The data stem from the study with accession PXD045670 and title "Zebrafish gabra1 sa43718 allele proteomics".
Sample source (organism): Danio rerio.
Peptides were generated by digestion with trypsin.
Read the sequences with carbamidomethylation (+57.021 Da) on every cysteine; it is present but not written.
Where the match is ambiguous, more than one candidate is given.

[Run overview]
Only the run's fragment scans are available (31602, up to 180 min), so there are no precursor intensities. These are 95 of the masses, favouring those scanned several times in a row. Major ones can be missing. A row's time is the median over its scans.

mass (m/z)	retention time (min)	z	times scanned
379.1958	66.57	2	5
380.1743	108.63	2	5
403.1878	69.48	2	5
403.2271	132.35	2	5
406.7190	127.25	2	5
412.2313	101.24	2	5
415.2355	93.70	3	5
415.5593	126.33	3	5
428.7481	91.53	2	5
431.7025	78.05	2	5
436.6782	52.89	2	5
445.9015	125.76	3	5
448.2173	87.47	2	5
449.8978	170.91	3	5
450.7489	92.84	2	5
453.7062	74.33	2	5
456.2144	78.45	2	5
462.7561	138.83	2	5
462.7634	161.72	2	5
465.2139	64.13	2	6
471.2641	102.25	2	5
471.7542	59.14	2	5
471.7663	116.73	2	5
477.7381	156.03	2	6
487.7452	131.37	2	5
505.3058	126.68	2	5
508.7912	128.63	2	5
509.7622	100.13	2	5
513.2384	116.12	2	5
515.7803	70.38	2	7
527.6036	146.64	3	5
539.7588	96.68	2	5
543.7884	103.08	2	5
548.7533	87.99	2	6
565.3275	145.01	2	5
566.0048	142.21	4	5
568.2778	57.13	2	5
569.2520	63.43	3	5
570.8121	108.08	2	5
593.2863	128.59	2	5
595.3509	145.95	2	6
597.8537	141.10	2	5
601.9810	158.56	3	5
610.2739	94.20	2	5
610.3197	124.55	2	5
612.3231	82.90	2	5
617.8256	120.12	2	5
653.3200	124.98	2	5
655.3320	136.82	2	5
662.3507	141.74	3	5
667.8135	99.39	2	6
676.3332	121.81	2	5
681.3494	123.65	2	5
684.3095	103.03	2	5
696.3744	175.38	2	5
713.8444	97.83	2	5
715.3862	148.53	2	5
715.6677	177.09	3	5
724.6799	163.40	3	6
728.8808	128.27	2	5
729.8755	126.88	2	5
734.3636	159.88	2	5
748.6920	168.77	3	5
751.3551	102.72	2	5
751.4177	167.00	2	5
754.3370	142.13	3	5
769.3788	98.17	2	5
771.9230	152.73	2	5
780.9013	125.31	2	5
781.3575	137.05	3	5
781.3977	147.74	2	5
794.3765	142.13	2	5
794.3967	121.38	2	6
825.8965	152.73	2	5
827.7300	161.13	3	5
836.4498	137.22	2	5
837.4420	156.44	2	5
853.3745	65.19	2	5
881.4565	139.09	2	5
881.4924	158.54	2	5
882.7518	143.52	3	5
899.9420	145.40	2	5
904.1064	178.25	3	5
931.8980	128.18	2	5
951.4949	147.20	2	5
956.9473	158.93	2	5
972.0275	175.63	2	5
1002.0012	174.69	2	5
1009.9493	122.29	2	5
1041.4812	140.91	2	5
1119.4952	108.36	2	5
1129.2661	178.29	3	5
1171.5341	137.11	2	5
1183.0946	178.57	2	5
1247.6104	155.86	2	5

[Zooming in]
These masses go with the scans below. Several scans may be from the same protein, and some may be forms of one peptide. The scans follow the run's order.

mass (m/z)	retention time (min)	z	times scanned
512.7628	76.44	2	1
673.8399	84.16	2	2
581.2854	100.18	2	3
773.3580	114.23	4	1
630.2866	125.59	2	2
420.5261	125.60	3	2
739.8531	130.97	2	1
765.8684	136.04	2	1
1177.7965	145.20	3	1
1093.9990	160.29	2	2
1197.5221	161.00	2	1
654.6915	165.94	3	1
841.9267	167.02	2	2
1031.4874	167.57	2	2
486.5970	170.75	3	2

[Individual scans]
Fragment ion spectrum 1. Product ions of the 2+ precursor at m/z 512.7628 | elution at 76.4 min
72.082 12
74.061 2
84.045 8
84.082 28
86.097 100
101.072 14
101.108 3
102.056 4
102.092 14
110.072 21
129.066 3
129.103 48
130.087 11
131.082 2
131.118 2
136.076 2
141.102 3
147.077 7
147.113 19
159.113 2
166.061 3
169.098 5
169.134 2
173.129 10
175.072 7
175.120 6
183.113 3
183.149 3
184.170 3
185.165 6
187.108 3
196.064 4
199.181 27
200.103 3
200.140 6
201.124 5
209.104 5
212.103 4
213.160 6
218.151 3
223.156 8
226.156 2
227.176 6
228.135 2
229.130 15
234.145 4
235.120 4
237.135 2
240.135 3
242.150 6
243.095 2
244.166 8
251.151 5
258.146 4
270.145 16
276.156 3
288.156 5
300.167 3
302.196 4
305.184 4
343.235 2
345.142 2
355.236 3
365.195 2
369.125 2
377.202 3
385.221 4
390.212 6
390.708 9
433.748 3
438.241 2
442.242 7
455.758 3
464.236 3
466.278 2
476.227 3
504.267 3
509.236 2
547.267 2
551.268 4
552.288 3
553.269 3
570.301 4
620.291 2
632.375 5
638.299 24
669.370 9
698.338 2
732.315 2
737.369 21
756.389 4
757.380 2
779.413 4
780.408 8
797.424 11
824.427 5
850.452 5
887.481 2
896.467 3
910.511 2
Peaks accounted for:
ion	m/z
imm L/I	86.097
y1-H2O	129.103
imm K-NH3	84.082
y6	638.299
y7	737.369
y1	147.113
b3-H2O	270.145
imm V	72.082
y1-NH3	130.087
imm E-H2O	84.045
b2	175.072
a2	147.077
y8	850.452
b3	288.156
y2-H2O	258.146
y5	551.268
imm E	102.056
y3	377.202
imm K	101.108
y2	276.156
y4	464.236
imm T	74.061
y6-H2O	620.291
Peptide call: SSIVSSSTEK
Confidence: 99%
From: Reticulon (rtn1a, Q4G5V7)

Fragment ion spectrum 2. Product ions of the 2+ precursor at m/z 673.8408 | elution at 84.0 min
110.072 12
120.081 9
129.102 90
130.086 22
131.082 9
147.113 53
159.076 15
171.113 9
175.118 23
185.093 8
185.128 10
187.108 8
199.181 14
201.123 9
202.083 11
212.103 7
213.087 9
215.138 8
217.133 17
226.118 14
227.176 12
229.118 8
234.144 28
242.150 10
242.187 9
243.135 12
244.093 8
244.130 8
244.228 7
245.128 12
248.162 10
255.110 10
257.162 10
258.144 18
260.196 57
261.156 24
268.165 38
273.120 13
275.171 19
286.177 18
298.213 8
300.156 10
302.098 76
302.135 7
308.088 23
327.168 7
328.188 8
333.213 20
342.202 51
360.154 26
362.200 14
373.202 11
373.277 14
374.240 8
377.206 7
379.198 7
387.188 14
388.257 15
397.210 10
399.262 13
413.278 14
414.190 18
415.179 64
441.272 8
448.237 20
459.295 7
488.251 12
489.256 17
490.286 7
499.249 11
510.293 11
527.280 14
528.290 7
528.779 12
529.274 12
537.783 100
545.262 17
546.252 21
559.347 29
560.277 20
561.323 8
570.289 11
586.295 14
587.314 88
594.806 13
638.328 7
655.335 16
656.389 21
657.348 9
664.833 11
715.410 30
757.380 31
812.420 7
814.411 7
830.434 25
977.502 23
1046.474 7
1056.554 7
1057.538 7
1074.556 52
Peaks accounted for:
ion	m/z
y9²⁺	537.783
y1-H2O	129.102
y5	587.314
y1	147.113
y9	1074.556
y6	715.410
internal-PFD	360.154
y7	830.434
y2	261.156
y8	977.502
y1-NH3	130.086
y8²⁺	489.256
b2	159.076
y3	362.200
y10-NH3²⁺	586.295
b3	273.120
y10²⁺	594.806
internal-PFDK	488.251
a3	245.128
y9-NH3²⁺	529.274
y9-H2O²⁺	528.779
y5-NH3	570.289
prec-H2O²⁺	664.833
b3-H2O	255.110
imm F	120.081
a2	131.082
y2-NH3	244.130
y9-NH3	1057.538
y9-H2O	1056.554
y11²⁺	638.328
y7-H2O	812.420
internal-PQT	327.168
Peptide call: ASNPFDKPQTNK
Confidence: 99%
From: Reticulon (rtn1a, Q4G5V7)

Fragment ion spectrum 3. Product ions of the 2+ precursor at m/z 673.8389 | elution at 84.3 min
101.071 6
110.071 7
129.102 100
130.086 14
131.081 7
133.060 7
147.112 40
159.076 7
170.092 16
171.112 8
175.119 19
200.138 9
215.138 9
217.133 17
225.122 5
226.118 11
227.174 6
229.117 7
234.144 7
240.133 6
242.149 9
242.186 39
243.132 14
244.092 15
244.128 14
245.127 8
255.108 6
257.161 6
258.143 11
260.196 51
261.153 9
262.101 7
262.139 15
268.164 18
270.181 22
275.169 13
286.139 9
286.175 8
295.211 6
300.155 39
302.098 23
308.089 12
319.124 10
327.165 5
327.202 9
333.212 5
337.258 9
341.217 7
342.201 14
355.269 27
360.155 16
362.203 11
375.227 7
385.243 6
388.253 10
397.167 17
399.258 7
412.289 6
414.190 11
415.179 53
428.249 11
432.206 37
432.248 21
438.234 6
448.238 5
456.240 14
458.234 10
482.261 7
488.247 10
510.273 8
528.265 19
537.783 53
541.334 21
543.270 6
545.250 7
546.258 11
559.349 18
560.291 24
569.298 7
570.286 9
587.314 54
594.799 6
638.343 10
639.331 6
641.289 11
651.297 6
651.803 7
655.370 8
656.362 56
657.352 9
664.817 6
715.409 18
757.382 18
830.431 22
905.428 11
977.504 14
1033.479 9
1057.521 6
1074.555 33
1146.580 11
Same precursor as scan 2 and at about the same time. Shared peaks include that scan's y3, y5, y6, y7, y8, y9, y9²⁺ and y10²⁺.
Peaks accounted for:
ion	m/z
y1-H2O	129.102
y5	587.314
y9²⁺	537.783
y1	147.112
y9	1074.555
y7	830.431
y6	715.409
internal-PFD	360.155
y1-NH3	130.086
y2-NH3	244.128
y8	977.504
y3	362.203
internal-PFDK	488.247
y2	261.153
y5-NH3	570.286
a3	245.127
a2	131.081
b2	159.076
y5-H2O	569.298
y9-NH3	1057.521
imm Q	101.071
b3-H2O	255.108
y10²⁺	594.799
internal-PQT	327.165
Peptide call: ASNPFDKPQTNK
Confidence: 99%
From: Reticulon (rtn1a, Q4G5V7)

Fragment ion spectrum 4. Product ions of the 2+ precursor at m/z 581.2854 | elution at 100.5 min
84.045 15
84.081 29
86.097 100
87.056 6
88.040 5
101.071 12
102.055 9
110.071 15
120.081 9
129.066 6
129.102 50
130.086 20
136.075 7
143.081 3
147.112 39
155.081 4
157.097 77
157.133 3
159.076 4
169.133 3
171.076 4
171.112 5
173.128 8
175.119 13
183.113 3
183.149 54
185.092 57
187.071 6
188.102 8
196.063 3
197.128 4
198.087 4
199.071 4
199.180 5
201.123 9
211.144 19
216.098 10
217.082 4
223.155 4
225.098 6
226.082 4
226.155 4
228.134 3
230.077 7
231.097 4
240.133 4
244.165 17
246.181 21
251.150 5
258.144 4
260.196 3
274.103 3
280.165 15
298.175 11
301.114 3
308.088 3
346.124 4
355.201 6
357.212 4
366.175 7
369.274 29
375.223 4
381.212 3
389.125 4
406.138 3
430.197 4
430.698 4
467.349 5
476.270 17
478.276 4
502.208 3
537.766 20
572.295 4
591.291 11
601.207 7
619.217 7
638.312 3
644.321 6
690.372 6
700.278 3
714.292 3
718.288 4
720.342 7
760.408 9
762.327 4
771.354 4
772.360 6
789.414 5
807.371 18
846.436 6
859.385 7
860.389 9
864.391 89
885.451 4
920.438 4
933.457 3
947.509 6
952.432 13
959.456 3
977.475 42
Peaks accounted for:
ion	m/z
imm L/I	86.097
y8	864.391
a2	157.097
b2	185.092
internal-PL-CO	183.149
y1-H2O	129.102
y9	977.475
y1	147.112
imm K-NH3	84.081
y2	246.181
y10²⁺	537.766
y1-NH3	130.086
internal-PL	211.144
y7	807.371
y4	476.270
imm E-H2O	84.045
b3-H2O	280.165
b3	298.175
y5	591.291
imm E	102.055
y6	720.342
internal-LG	171.112
imm D	88.040
y3-H2O	357.212
internal-LGS-H2O	240.133
internal-TE	231.097
internal-EDT	346.124
internal-SE	217.082
y3	375.223
internal-LGS	258.144
internal-SE-H2O	199.071
y9-H2O	959.456
internal-GSE	274.103
Peptide call: SPLGSEDTEVK
Confidence: 99%
From: Reticulon (rtn1a, Q4G5V7)

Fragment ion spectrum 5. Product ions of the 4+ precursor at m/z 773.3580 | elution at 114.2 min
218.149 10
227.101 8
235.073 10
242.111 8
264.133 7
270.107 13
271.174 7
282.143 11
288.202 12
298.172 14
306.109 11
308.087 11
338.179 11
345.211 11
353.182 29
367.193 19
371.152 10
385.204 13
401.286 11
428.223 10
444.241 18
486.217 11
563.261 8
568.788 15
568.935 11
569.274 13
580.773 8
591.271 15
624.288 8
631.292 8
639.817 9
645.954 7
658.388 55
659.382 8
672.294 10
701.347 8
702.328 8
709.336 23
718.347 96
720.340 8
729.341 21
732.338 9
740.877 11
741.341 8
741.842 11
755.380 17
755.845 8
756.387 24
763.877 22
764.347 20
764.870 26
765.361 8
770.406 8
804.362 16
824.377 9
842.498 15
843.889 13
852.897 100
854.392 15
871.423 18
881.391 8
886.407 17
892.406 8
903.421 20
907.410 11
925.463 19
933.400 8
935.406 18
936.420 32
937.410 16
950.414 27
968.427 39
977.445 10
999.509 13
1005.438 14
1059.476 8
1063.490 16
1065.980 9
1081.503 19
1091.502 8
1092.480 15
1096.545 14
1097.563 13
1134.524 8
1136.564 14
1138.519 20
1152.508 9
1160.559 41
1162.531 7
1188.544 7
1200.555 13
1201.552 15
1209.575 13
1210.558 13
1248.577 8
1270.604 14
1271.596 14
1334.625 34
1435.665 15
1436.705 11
Peaks accounted for:
ion	m/z
y16²⁺	852.897
y13²⁺	718.347
b11	968.427
b4	353.182
b11-H2O	950.414
y13-H2O²⁺	709.336
y17²⁺	903.421
b13	1138.519
internal-PAPT	367.193
b12	1081.503
internal-QTTL	444.241
b12-H2O	1063.490
y15²⁺	804.362
y13	1435.665
y10²⁺	568.788
y10	1136.564
y19²⁺	1005.438
y16³⁺ M+1	569.274
y16-H2O²⁺	843.889
y9	999.509
internal-PGD	270.107
b3	282.143
internal-GM(ox)T	306.109
y16³⁺	568.935
internal-TPGD	371.152
y4	428.223
b9	824.377
b24-NH3²⁺	1152.508
y7	770.406
b3-H2O	264.133
Peptide call: SPPAPTGTDSGIGM(ox)TPGDPSDHQTTLQGSHK
Confidence: 90%
From: Reticulon (rtn1a, Q4G5V7)

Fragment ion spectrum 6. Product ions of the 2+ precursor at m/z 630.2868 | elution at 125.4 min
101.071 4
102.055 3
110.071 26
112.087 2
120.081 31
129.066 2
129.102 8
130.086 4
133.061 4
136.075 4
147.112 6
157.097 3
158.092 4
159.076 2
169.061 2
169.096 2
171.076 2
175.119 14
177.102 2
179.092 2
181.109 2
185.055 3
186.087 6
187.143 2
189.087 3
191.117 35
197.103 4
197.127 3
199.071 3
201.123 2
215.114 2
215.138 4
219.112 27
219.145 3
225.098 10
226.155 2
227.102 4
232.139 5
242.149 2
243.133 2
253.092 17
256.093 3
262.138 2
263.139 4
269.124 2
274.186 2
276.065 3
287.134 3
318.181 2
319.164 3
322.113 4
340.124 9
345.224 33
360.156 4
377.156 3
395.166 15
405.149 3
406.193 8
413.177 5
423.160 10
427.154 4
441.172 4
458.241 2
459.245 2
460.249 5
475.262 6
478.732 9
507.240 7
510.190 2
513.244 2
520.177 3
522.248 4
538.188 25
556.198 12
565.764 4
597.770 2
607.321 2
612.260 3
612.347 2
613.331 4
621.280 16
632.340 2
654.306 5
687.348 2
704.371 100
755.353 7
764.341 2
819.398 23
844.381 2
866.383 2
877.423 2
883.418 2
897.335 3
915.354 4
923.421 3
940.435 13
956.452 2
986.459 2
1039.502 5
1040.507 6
Peaks accounted for:
ion	m/z
y6	704.371
y3	345.224
imm F	120.081
imm H	110.071
b5-H2O	538.188
y7	819.398
internal-HD	253.092
prec-H2O²⁺	621.280
y1	175.119
b5	556.198
internal-SH	225.098
b4-H2O	423.160
y8²⁺	478.732
internal-SHD	340.124
y4	460.249
y2	232.139
a4	413.177
y9²⁺	522.248
y10²⁺	565.764
b4	441.172
b8	915.354
internal-DPF	360.156
internal-SHD-H2O	322.113
internal-SSHD	427.154
internal-SH-CO	197.103
y1-NH3	158.092
b8-H2O	897.335
b2-H2O	199.071
a1	102.055
a2	189.087
y6-NH3	687.348
y8	956.452
y5	607.321
y2-NH3	215.114
y9-H2O²⁺	513.244
imm R-NH3	112.087
Peptide call: ESSHDPFDLGR
Confidence: 99%
From: Reticulon (rtn1a, Q4G5V7)
Further peaks fit a co-eluting peptide: AFVGQTFTSGDK/2 at m/z 629.31, with y1 147.112, b2 219.112, y2 262.138, b3 318.181, y4 406.193, y5 507.240, y6 654.306, y7 755.353, y8 883.418, y9 940.435, y10 1039.502

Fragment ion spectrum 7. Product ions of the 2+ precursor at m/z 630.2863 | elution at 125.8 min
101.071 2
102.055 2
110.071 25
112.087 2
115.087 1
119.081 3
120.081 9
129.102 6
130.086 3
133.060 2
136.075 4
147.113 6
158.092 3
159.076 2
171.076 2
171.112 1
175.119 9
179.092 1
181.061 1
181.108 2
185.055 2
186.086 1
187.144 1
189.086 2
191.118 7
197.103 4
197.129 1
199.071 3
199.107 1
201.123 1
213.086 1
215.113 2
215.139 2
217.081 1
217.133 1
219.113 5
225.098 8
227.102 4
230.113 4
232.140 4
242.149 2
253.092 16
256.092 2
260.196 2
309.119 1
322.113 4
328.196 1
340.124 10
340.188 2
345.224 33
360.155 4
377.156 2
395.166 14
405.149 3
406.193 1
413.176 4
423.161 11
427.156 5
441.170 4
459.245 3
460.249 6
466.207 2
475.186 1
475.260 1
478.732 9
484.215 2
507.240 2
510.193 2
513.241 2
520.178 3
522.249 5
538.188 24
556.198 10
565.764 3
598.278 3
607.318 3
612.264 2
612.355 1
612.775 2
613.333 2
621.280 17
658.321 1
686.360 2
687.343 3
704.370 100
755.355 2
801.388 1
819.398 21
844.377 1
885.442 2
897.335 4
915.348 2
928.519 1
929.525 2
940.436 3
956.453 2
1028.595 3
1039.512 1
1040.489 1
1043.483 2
Same precursor as scan 6 and at about the same time. The peaks in common include scan 6's y4, y5, y6, y7, y8, y8²⁺, y9²⁺ and y10²⁺.
Peaks accounted for:
ion	m/z
y6	704.370
y3	345.224
imm H	110.071
b5-H2O	538.188
y7	819.398
prec-H2O²⁺	621.280
internal-HD	253.092
b4-H2O	423.161
b5	556.198
internal-SHD	340.124
y8²⁺	478.732
imm F	120.081
y1	175.119
internal-SH	225.098
y4	460.249
y9²⁺	522.249
internal-SSHD	427.156
b4	441.170
a4	413.176
y2	232.140
internal-SHD-H2O	322.113
b8-H2O	897.335
internal-SH-CO	197.103
internal-DPF	360.155
y10²⁺	565.764
y5	607.318
y1-NH3	158.092
y6-NH3	687.343
b2-H2O	199.071
a1	102.055
b8	915.348
y2-NH3	215.113
y8	956.453
a2	189.086
y6-H2O	686.360
y9-H2O²⁺	513.241
imm R-NH3	112.087
y9	1043.483
y7-H2O	801.388
b2	217.081
y3-NH3	328.196
internal-LG	171.112
internal-DP	213.086
Peptide call: ESSHDPFDLGR
Confidence: 99%
From: Reticulon (rtn1a, Q4G5V7)
Further peaks fit a co-eluting peptide: AFVGQTFTSGDK/2 at m/z 629.31, with y1 147.113, b2 219.113, y4 406.193, y5 507.240, y7 755.355, y9 940.436

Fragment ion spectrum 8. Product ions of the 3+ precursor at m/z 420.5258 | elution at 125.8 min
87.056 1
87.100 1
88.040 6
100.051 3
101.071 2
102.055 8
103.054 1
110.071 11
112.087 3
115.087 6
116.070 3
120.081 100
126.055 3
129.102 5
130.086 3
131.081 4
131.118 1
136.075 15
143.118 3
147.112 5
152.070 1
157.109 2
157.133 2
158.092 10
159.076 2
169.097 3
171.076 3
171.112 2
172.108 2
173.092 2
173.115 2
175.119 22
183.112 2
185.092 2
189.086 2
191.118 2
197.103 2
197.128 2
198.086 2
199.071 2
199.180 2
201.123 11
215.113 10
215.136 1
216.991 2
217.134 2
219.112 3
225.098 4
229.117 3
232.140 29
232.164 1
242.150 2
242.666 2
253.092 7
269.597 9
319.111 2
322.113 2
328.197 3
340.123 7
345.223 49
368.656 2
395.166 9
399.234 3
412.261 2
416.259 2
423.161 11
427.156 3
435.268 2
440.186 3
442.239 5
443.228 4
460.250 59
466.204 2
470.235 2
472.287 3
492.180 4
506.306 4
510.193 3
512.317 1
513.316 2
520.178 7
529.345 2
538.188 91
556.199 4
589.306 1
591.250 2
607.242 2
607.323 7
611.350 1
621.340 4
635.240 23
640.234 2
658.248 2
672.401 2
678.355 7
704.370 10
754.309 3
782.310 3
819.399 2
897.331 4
The same neutral mass as scan 7, at another charge and at about the same time. The peaks in common include that scan's b5, y1, y2, y3, y4, y5, y6 and y7.
Peaks accounted for:
ion	m/z
imm F	120.081
b5-H2O	538.188
y4	460.250
y3	345.223
y2	232.140
b6-H2O	635.240
y1	175.119
b4-H2O	423.161
internal-DL-CO	201.123
imm H	110.071
y6	704.370
y1-NH3	158.092
y2-NH3	215.113
b5-H2O²⁺	269.597
a1	102.055
internal-HD	253.092
internal-SHD	340.123
y5	607.323
imm D	88.040
y4-H2O	442.239
internal-SH	225.098
b5	556.199
b8-H2O	897.331
y4-NH3	443.228
internal-SSHD	427.156
y3-NH3	328.197
internal-DL	229.117
b7-H2O	782.310
imm R-NH3	112.087
internal-LG-CO	143.118
internal-SH-CO	197.103
a2	189.086
y3²⁺	173.115
y7	819.399
internal-LG	171.112
internal-SHD-H2O	322.113
b2-H2O	199.071
y1-H2O	157.109
y5-H2O	589.306
Peptide call: ESSHDPFDLGR
Confidence: 99%
From: Reticulon (rtn1a, Q4G5V7)

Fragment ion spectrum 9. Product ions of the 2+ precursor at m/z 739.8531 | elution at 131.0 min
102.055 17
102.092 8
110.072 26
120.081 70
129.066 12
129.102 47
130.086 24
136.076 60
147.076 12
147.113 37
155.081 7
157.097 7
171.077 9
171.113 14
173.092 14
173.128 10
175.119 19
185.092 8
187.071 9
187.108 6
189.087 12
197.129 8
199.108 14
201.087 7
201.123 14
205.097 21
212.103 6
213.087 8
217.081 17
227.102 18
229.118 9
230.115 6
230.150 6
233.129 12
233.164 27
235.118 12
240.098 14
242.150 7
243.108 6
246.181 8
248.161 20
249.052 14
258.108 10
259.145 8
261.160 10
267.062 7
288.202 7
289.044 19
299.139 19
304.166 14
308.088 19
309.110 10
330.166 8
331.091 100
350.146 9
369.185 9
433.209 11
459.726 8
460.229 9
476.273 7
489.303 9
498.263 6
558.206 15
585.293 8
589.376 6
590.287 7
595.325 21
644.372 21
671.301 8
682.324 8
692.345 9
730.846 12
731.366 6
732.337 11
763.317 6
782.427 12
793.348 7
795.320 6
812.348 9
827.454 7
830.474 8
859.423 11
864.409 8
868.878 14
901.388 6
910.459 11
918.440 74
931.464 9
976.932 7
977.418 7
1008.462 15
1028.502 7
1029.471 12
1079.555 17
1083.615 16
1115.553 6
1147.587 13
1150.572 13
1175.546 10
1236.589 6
Peaks accounted for:
ion	m/z
y8	918.440
imm F	120.081
y1-H2O	129.102
y1	147.113
y1-NH3	130.086
b2	205.097
y2	248.161
imm E	102.055
internal-PESED	558.206
b3	304.166
prec-H2O²⁺	730.846
y9-NH3	1029.471
b4	433.209
y10	1175.546
y6	692.345
y8²⁺ M+1	460.229
y8²⁺	459.726
internal-DIT	330.166
y4	476.273
y9-H2O	1028.502
y2-H2O	230.150
Peptide call: FGVEQPESEDITK
Confidence: 99%
From: DNA-directed RNA polymerase subunit (polr2a, A0A0R4IMS9)

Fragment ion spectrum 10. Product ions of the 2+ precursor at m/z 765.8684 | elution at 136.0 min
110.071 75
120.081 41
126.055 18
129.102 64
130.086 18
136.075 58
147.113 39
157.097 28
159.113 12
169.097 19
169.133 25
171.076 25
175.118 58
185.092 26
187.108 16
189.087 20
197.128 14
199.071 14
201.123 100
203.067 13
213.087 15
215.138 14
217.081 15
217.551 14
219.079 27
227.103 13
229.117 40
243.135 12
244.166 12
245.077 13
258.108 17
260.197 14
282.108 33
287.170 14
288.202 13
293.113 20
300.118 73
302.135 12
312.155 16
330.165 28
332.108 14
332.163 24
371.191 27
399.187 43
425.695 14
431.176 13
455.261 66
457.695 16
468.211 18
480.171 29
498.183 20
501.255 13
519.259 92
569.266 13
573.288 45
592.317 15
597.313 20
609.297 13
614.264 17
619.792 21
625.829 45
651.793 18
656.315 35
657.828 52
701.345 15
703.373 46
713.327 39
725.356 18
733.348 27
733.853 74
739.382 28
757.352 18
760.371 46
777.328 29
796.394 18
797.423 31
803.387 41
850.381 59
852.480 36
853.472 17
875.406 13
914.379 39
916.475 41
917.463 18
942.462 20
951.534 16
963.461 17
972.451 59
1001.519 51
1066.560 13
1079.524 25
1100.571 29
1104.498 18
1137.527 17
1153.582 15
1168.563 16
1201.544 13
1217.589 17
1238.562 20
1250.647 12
Peaks accounted for:
ion	m/z
y5	519.259
imm H	110.071
internal-PSD	300.118
y5-CH4SO	455.261
y1-H2O	129.102
y12²⁺	657.828
y12-CH4SO²⁺	625.829
internal-PSDV	399.187
imm F	120.081
y8	916.475
y7	803.387
y1	147.113
y6	656.315
internal-PSD-H2O	282.108
y7-CH4SO	739.382
a2	189.087
b5-H2O	498.183
y1-NH3	130.086
prec-NH3²⁺	757.352
y11	1217.589
y9-CH4SO	951.534
y13²⁺	701.345
y6-CH4SO	592.317
b2	217.081
b2-H2O	199.071
y3-CH4SO	287.170
y11²⁺	609.297
b8	875.406
y10-CH4SO	1066.560
y12-CH4SO	1250.647
internal-SDV	302.135
Peptide call: ESPSDVLFHPAGM(ox)K
Confidence: 99%
From: Reticulon (rtn1a, Q4G5V7)

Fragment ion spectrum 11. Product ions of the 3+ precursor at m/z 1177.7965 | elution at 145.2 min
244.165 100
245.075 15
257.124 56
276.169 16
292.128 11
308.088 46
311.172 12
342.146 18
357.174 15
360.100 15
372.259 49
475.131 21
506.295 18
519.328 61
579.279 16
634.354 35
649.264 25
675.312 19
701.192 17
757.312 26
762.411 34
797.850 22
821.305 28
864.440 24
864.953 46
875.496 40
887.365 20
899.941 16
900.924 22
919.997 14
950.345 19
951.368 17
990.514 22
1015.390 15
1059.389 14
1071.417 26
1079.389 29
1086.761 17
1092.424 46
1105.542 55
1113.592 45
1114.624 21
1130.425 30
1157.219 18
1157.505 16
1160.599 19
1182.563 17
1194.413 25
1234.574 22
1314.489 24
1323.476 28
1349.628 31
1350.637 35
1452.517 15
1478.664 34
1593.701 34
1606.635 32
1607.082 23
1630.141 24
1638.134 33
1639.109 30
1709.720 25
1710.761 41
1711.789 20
Peaks accounted for:
ion	m/z
y2	244.165
y4	519.328
b2	257.124
y9	1105.542
y3	372.259
y28³⁺	1092.424
y7	875.496
y5	634.354
y11 M+1	1350.637
y6	762.411
y13	1593.701
y12	1478.664
y28²⁺	1638.134
y11	1349.628
internal-PPM(ox)SGY	649.264
y10	1234.574
y8	990.514
internal-EDDD	475.131
b8-H2O	887.365
y11²⁺	675.312
internal-PPM(ox)	342.146
internal-DIQ	357.174
internal-EDD	360.100
Peptide call: QQPPM(ox)SGYGDEEDEEDDDEDEDDIQDFKPK
Confidence: 90%
From: Reticulon (rtn1a, Q4G5V7)

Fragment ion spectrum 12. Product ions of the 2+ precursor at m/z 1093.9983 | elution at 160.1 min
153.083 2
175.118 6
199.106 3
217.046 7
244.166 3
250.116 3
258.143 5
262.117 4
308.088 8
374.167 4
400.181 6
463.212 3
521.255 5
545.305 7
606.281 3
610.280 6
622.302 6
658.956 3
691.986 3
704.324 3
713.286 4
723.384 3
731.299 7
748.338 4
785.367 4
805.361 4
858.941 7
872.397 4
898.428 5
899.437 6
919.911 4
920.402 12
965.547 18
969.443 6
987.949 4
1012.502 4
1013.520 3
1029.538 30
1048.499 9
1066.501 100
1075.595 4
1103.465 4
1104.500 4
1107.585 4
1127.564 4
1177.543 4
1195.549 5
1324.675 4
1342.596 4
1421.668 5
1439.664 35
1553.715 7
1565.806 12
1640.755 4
Peaks accounted for:
ion	m/z
y10	1066.501
y13	1439.664
y10-H2O	1048.499
y14	1553.715
b8-NH3	731.299
y6	622.302
y9	969.443
internal-PTSN	400.181
y5	521.255
y11	1195.549
y13-H2O	1421.668
y11-H2O	1177.543
y12	1342.596
y17²⁺	919.911
y8	872.397
y15	1640.755
internal-PFE	374.167
b3	262.117
b8	748.338
y7	785.367
b11-H2O	1103.465
internal-PT	199.106
Peptide call: GGFSPTSNPFEPPSYTSATDK
Confidence: 99%
From: Reticulon (rtn1a, Q4G5V7)

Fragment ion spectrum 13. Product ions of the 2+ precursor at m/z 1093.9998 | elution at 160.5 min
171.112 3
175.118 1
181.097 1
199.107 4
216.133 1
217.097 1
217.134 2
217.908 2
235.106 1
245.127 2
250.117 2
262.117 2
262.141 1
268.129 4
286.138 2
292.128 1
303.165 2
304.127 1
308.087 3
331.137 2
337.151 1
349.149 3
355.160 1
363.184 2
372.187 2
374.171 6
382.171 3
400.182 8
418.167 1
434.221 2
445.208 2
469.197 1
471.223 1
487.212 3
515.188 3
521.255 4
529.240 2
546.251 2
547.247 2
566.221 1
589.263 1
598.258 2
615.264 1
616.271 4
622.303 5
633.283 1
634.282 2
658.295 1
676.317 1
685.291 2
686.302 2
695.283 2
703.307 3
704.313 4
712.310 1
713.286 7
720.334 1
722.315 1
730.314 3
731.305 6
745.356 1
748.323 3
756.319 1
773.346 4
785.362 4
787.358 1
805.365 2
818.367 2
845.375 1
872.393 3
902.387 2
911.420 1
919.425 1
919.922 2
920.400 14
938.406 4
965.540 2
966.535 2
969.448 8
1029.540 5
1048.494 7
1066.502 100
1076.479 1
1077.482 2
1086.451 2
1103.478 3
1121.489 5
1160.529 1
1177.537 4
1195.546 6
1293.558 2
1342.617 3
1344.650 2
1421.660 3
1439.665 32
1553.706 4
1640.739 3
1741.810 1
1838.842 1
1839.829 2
The same precursor as scan 12 and at about the same time. The peaks in common include that scan's y9, y10, y11, y12, y13, y14, y15 and y17²⁺.
Peaks accounted for:
ion	m/z
y10	1066.502
y13	1439.665
y9	969.448
internal-PTSN	400.182
y10-H2O	1048.494
b8-NH3	731.305
internal-PFE	374.171
y11	1195.546
y6	622.303
b11	1121.489
y14	1553.706
y11-H2O	1177.537
y5	521.255
internal-SPT-H2O	268.129
y7	785.362
b7-H2O	616.271
internal-PT	199.107
y13-H2O	1421.660
b8-H2O	730.314
y12	1342.617
b4	349.149
y8	872.393
b11-H2O	1103.478
y15	1640.739
b8	748.323
internal-PT-CO	171.112
b6	547.247
b7	634.282
y4	434.221
y3	363.184
b3	262.117
internal-SPT	286.138
internal-PPSYT	546.251
y17²⁺	919.922
internal-PPSY	445.208
internal-PF	245.127
b6-H2O	529.240
internal-PF-CO	217.134
b4-H2O	331.137
y17	1838.842
internal-PT-H2O	181.097
internal-FS	235.106
internal-GFS	292.128
internal-FS-H2O	217.097
y13²⁺	720.334
y2	262.141
y17-NH3²⁺	911.420
internal-PFEP	471.223
y11-H2O²⁺	589.263
internal-PPSYTS	633.283
b9	845.375
Peptide call: GGFSPTSNPFEPPSYTSATDK
Confidence: 99%
From: Reticulon (rtn1a, Q4G5V7)

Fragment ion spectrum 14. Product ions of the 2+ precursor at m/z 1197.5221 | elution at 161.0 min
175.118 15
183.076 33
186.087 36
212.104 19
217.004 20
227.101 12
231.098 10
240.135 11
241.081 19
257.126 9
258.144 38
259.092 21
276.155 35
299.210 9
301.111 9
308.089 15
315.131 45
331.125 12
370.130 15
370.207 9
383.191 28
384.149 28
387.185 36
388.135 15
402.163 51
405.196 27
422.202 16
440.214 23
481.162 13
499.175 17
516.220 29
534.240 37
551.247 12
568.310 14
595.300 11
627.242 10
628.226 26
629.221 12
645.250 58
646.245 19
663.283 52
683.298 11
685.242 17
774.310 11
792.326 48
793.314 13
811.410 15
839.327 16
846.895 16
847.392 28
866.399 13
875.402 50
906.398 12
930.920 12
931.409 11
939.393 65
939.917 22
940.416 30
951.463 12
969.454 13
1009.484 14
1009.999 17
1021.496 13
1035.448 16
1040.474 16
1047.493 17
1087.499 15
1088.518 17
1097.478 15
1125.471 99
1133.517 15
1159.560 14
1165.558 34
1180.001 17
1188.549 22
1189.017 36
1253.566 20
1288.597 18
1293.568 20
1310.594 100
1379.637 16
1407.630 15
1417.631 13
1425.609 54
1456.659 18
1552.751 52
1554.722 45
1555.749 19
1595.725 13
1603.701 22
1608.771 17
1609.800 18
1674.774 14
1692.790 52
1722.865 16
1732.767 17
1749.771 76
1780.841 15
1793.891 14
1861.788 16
Peaks accounted for:
ion	m/z
y10	1310.594
y8	1125.471
y15	1749.771
y7	939.393
b6	645.250
y11	1425.609
y5	663.283
y14	1692.790
b4	402.163
y15²⁺	875.402
y6	792.326
b3	315.131
y2-H2O	258.144
y4	534.240
y3-H2O	387.185
prec-NH3²⁺	1189.017
internal-AN	186.087
y2	276.155
b2-H2O	183.076
y16²⁺ M+1	940.416
y14²⁺ M+1	847.392
internal-PGLD	383.191
b4-H2O	384.149
y3	405.196
b6-NH3	628.226
internal-PGLDG	440.214
y16²⁺	939.917
internal-EE	259.092
y10-NH3	1293.568
y9	1253.566
y5-NH3	646.245
internal-EE-H2O	241.081
internal-GPG	212.104
y15-NH3	1732.767
b5-NH3	499.175
b7-NH3	685.242
b9-NH3	839.327
y18²⁺	1040.474
y16-NH3	1861.788
y14²⁺	846.895
y11-H2O	1407.630
internal-EEE	388.135
y19²⁺	1097.478
internal-PGLDGK	568.310
y14-H2O	1674.774
b16²⁺	866.399
y13	1595.725
internal-SNE	331.125
b17²⁺	930.920
y6-H2O	774.310
y16-NH3²⁺	931.409
internal-EE-CO	231.098
b6-H2O	627.242
Peptide call: (ac)-SANSNEGPGLDGKWFEEEEEK
Confidence: 99%
From: Reticulon (rtn1a, Q4G5V7)

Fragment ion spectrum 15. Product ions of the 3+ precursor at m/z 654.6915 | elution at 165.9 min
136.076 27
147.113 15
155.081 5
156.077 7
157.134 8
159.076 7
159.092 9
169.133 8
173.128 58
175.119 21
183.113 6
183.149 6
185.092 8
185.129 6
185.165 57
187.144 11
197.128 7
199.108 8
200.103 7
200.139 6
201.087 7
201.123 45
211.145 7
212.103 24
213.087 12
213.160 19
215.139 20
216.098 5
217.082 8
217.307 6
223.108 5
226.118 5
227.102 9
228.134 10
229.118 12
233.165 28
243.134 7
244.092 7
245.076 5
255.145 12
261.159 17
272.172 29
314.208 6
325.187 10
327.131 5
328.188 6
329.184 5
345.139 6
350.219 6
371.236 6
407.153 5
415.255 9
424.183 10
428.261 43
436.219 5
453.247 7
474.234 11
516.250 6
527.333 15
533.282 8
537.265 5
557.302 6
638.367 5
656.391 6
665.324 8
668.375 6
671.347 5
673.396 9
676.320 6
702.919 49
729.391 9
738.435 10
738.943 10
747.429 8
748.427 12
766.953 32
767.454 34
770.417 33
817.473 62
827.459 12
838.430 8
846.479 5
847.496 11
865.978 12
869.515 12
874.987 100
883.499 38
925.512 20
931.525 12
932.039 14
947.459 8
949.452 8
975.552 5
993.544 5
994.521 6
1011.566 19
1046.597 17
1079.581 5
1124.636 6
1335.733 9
Peaks accounted for:
ion	m/z
a2	173.128
b2	201.123
y4	428.261
y8	883.499
y7	770.417
y2	272.172
y1	175.119
y9	1011.566
y5	527.333
y2-NH3	255.145
internal-PNL	325.187
internal-PDPN	424.183
y12	1335.733
b4	415.255
b8	838.430
internal-PDPNLQ	665.324
internal-PNLQ	453.247
b2-H2O	183.113
y10	1124.636
y12²⁺	668.375
b3	314.208
y3	371.236
internal-PDPNL	537.265
internal-DPN	327.131
y9-H2O	993.544
y6-NH3	638.367
b10	1079.581
Peptide call: TVITPDPNLQIDQVGVPR
Confidence: 99%
From: DNA-directed RNA polymerase subunit (polr2a, A0A0R4IMS9)

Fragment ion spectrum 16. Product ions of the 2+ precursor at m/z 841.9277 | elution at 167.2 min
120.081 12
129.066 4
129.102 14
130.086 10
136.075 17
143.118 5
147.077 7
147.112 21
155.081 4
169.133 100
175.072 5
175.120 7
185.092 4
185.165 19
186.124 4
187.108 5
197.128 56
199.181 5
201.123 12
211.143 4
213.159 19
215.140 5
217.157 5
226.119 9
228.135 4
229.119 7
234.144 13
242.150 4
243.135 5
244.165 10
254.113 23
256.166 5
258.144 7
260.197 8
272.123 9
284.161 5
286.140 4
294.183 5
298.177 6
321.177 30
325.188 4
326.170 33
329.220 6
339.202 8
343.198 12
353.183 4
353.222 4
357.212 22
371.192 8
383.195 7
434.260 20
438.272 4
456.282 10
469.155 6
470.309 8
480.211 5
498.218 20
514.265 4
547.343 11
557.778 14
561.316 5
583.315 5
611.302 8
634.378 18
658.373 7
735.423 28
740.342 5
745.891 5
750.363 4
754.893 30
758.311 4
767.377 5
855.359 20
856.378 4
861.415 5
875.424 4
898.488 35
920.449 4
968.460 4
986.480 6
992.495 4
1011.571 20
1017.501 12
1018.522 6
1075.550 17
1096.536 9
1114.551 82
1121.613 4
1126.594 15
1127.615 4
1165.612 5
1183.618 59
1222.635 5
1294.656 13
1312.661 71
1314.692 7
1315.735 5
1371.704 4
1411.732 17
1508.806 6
Peaks accounted for:
ion	m/z
y12	1312.661
y11	1183.618
y8	898.488
internal-PVE	326.170
y14²⁺	754.893
y3	321.177
y7	735.423
b3-H2O	254.113
y1	147.112
internal-PVEGD	498.218
y4	434.260
y9	1011.571
y6	634.378
imm Y	136.075
y13	1411.732
y10	1126.594
y1-H2O	129.102
y2	234.144
y12-H2O	1294.656
a4	343.198
y5	547.343
y1-NH3	130.086
b3	272.123
internal-PVEGDL	611.302
b4	371.192
internal-PVEG	383.195
a2	147.077
b2	175.072
internal-SPV	284.161
y14-H2O²⁺	745.891
y11-H2O	1165.612
b4-H2O	353.183
internal-VEG	286.140
Peptide call: SSPVEGDLYTSLLSSK
Confidence: 99%
From: Reticulon (rtn1a, Q4G5V7)
Further peaks fit a co-eluting peptide: VIVSGLPPSGSWQDLK/2 at m/z 841.96, with b2 213.159, y2 260.197, b5 456.282, y8 920.449, y9 1017.501, y10 1114.551

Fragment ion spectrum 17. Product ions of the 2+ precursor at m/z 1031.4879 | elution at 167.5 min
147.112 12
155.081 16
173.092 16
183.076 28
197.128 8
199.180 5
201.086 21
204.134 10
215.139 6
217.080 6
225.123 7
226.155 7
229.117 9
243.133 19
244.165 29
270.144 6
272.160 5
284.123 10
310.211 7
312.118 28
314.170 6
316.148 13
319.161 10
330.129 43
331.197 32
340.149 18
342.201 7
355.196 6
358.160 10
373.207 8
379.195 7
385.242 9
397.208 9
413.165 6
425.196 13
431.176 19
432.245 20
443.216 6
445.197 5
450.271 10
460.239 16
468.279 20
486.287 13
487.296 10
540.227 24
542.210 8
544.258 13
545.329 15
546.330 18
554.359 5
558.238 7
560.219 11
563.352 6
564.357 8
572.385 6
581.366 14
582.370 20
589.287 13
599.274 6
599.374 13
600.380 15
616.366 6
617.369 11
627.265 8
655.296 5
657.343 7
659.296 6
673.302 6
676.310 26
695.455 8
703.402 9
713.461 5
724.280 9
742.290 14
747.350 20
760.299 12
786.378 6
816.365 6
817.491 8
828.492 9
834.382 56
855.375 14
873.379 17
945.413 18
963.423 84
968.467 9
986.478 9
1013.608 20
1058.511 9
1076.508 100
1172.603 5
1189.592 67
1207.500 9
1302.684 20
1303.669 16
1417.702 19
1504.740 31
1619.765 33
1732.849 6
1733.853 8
Peaks accounted for:
ion	m/z
y10	1076.508
y9	963.423
y11	1189.592
y8	834.382
b3	330.129
y15	1619.765
y3	331.197
y14	1504.740
y2	244.165
b2-H2O	183.076
b3-H2O	312.118
y6	676.310
b5-H2O	540.227
b2	201.086
y7	747.350
y12	1302.684
internal-LDSD	431.176
internal-EL	243.133
y13	1417.702
internal-ELD-H2O	340.149
y9-H2O	945.413
b8	873.379
a2	173.092
y4	460.239
b8-H2O	855.375
b7-H2O	742.290
y5	589.287
internal-LDS	316.148
y1	147.112
b7	760.299
internal-ELD	358.160
internal-LD	229.117
b6-H2O	627.265
y16 M+1	1733.853
b5	558.238
y2-H2O	226.155
internal-DLL	342.201
internal-EL-H2O	225.123
internal-ES	217.080
y16	1732.849
b4	443.216
y8-H2O	816.365
internal-EL-CO	215.139
y3-NH3	314.170
Peptide call: EAELDSDLLIESASEESPK
Confidence: 99%
From: Reticulon (rtn1a, Q4G5V7)

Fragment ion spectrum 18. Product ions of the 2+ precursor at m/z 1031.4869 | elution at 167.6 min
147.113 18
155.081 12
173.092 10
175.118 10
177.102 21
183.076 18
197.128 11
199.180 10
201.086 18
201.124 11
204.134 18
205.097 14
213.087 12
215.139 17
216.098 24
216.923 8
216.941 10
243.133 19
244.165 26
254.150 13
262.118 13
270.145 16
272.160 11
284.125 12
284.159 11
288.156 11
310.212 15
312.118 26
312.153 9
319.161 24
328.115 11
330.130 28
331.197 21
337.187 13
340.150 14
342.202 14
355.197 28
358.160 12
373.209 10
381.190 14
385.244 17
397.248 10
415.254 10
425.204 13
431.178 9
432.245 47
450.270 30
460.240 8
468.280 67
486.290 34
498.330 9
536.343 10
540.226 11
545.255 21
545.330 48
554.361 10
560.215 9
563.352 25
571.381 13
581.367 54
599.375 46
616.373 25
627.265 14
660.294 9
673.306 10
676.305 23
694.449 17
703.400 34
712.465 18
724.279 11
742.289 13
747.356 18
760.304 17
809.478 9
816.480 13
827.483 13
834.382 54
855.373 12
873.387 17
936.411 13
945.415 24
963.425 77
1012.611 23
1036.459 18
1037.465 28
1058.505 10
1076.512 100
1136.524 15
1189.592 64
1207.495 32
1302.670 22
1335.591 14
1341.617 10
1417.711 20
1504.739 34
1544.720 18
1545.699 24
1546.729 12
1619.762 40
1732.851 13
Same precursor as scan 17 and at about the same time. The peaks in common include scan 17's y9, y10, y11, y12, y13, y14, y15 and y16.
Peaks accounted for:
ion	m/z
y10	1076.512
y9	963.425
y11	1189.592
y8	834.382
y15	1619.762
y14	1504.739
b3	330.130
b3-H2O	312.118
y2	244.165
y9-H2O	945.415
y6	676.305
y12	1302.670
y3	331.197
y13	1417.711
b2-H2O	183.076
y1	147.113
y7	747.356
b2	201.086
b7	760.304
b8	873.387
internal-DLL	342.202
b6-H2O	627.265
internal-ELD-H2O	340.150
b4-H2O	425.204
y16	1732.851
b7-H2O	742.289
internal-ELD	358.160
b8-H2O	855.373
b5-H2O	540.226
a2	173.092
y10-H2O	1058.505
internal-LDSD	431.178
y4	460.240
Peptide call: EAELDSDLLIESASEESPK
Confidence: 99%
From: Reticulon (rtn1a, Q4G5V7)

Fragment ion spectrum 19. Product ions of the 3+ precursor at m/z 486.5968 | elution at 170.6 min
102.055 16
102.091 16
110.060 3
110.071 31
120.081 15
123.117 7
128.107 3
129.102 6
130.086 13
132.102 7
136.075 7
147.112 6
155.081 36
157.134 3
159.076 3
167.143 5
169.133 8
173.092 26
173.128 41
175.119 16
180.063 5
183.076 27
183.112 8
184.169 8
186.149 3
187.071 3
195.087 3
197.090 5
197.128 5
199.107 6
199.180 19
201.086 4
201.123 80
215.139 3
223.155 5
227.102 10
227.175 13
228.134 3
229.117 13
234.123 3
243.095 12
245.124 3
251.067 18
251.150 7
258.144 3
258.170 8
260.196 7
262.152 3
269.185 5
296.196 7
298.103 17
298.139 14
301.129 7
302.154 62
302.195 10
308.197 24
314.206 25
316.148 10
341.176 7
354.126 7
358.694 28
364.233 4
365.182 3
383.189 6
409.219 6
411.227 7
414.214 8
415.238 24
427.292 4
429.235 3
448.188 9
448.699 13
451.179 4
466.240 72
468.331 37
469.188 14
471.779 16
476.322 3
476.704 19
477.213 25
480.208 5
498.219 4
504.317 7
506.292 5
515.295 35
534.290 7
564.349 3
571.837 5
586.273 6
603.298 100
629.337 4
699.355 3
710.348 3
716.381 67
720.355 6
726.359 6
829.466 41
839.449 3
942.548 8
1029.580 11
Peaks accounted for:
ion	m/z
y5	603.298
internal-LS	201.123
y4	466.240
y6	716.381
y5²⁺	302.154
y7	829.466
internal-LS-CO	173.128
y9²⁺	515.295
imm H	110.071
y6²⁺	358.694
b2-H2O	183.076
a2	173.092
internal-LSL	314.206
y7²⁺	415.238
internal-LL-CO	199.180
b3-H2O	298.103
y1	175.119
a1	102.055
y8²⁺	471.779
imm F	120.081
internal-DLS-H2O	298.139
internal-DL	229.117
internal-LL	227.175
y9	1029.580
internal-DLS	316.148
internal-LS-H2O	183.112
y8	942.548
internal-LSL-H2O	296.196
internal-LH	251.150
y3	409.219
y5-NH3	586.273
internal-LH-CO	223.155
y9-H2O²⁺	506.292
y10²⁺	571.837
internal-LLH	364.233
b2	201.086
b5-H2O	498.219
internal-LSLL	427.292
internal-AD-CO	159.076
y2-NH3	245.124
internal-HG	195.087
internal-AD	187.071
internal-DLSL	429.235
y2	262.152
y6-NH3	699.355
Peptide call: EADLSLLLHGFSR
Confidence: 99%
From: Reticulon (rtn1a, Q4G5V7)

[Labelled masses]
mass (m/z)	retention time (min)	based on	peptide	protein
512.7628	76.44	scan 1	SSIVSSSTEK	rtn1a
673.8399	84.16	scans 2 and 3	ASNPFDKPQTNK	rtn1a
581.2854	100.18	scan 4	SPLGSEDTEVK	rtn1a
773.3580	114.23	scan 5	SPPAPTGTDSGIGM(ox)TPGDPSDHQTTLQGSHK	rtn1a
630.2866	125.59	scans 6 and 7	ESSHDPFDLGR	rtn1a
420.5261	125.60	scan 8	ESSHDPFDLGR	rtn1a
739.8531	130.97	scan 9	FGVEQPESEDITK	polr2a
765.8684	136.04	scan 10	ESPSDVLFHPAGM(ox)K	rtn1a
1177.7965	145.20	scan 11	QQPPM(ox)SGYGDEEDEEDDDEDEDDIQDFKPK	rtn1a
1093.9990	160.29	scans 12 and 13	GGFSPTSNPFEPPSYTSATDK	rtn1a
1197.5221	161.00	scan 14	(ac)-SANSNEGPGLDGKWFEEEEEK	rtn1a
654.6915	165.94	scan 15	TVITPDPNLQIDQVGVPR	polr2a
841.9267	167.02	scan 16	SSPVEGDLYTSLLSSK	rtn1a
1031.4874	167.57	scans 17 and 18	EAELDSDLLIESASEESPK	rtn1a
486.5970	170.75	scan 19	EADLSLLLHGFSR	rtn1a

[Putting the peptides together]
- Scans 1, 2, 3, 4, 5, 6, 7, 8, 10, 11, 12, 13, 14, 16, 17, 18 and 19: 12 peptides of Reticulon (rtn1a, Q4G5V7). These scans cover residues 2-22, 73-88, 108-138, 164-193, 201-211, 216-226, 334-347, 419-451, 485-503 and 607-629 of its 818 residues.
- Scans 9 and 15: 2 peptides of DNA-directed RNA polymerase subunit (polr2a, A0A0R4IMS9). These scans cover residues 162-174 and 362-379 of its 1965 residues.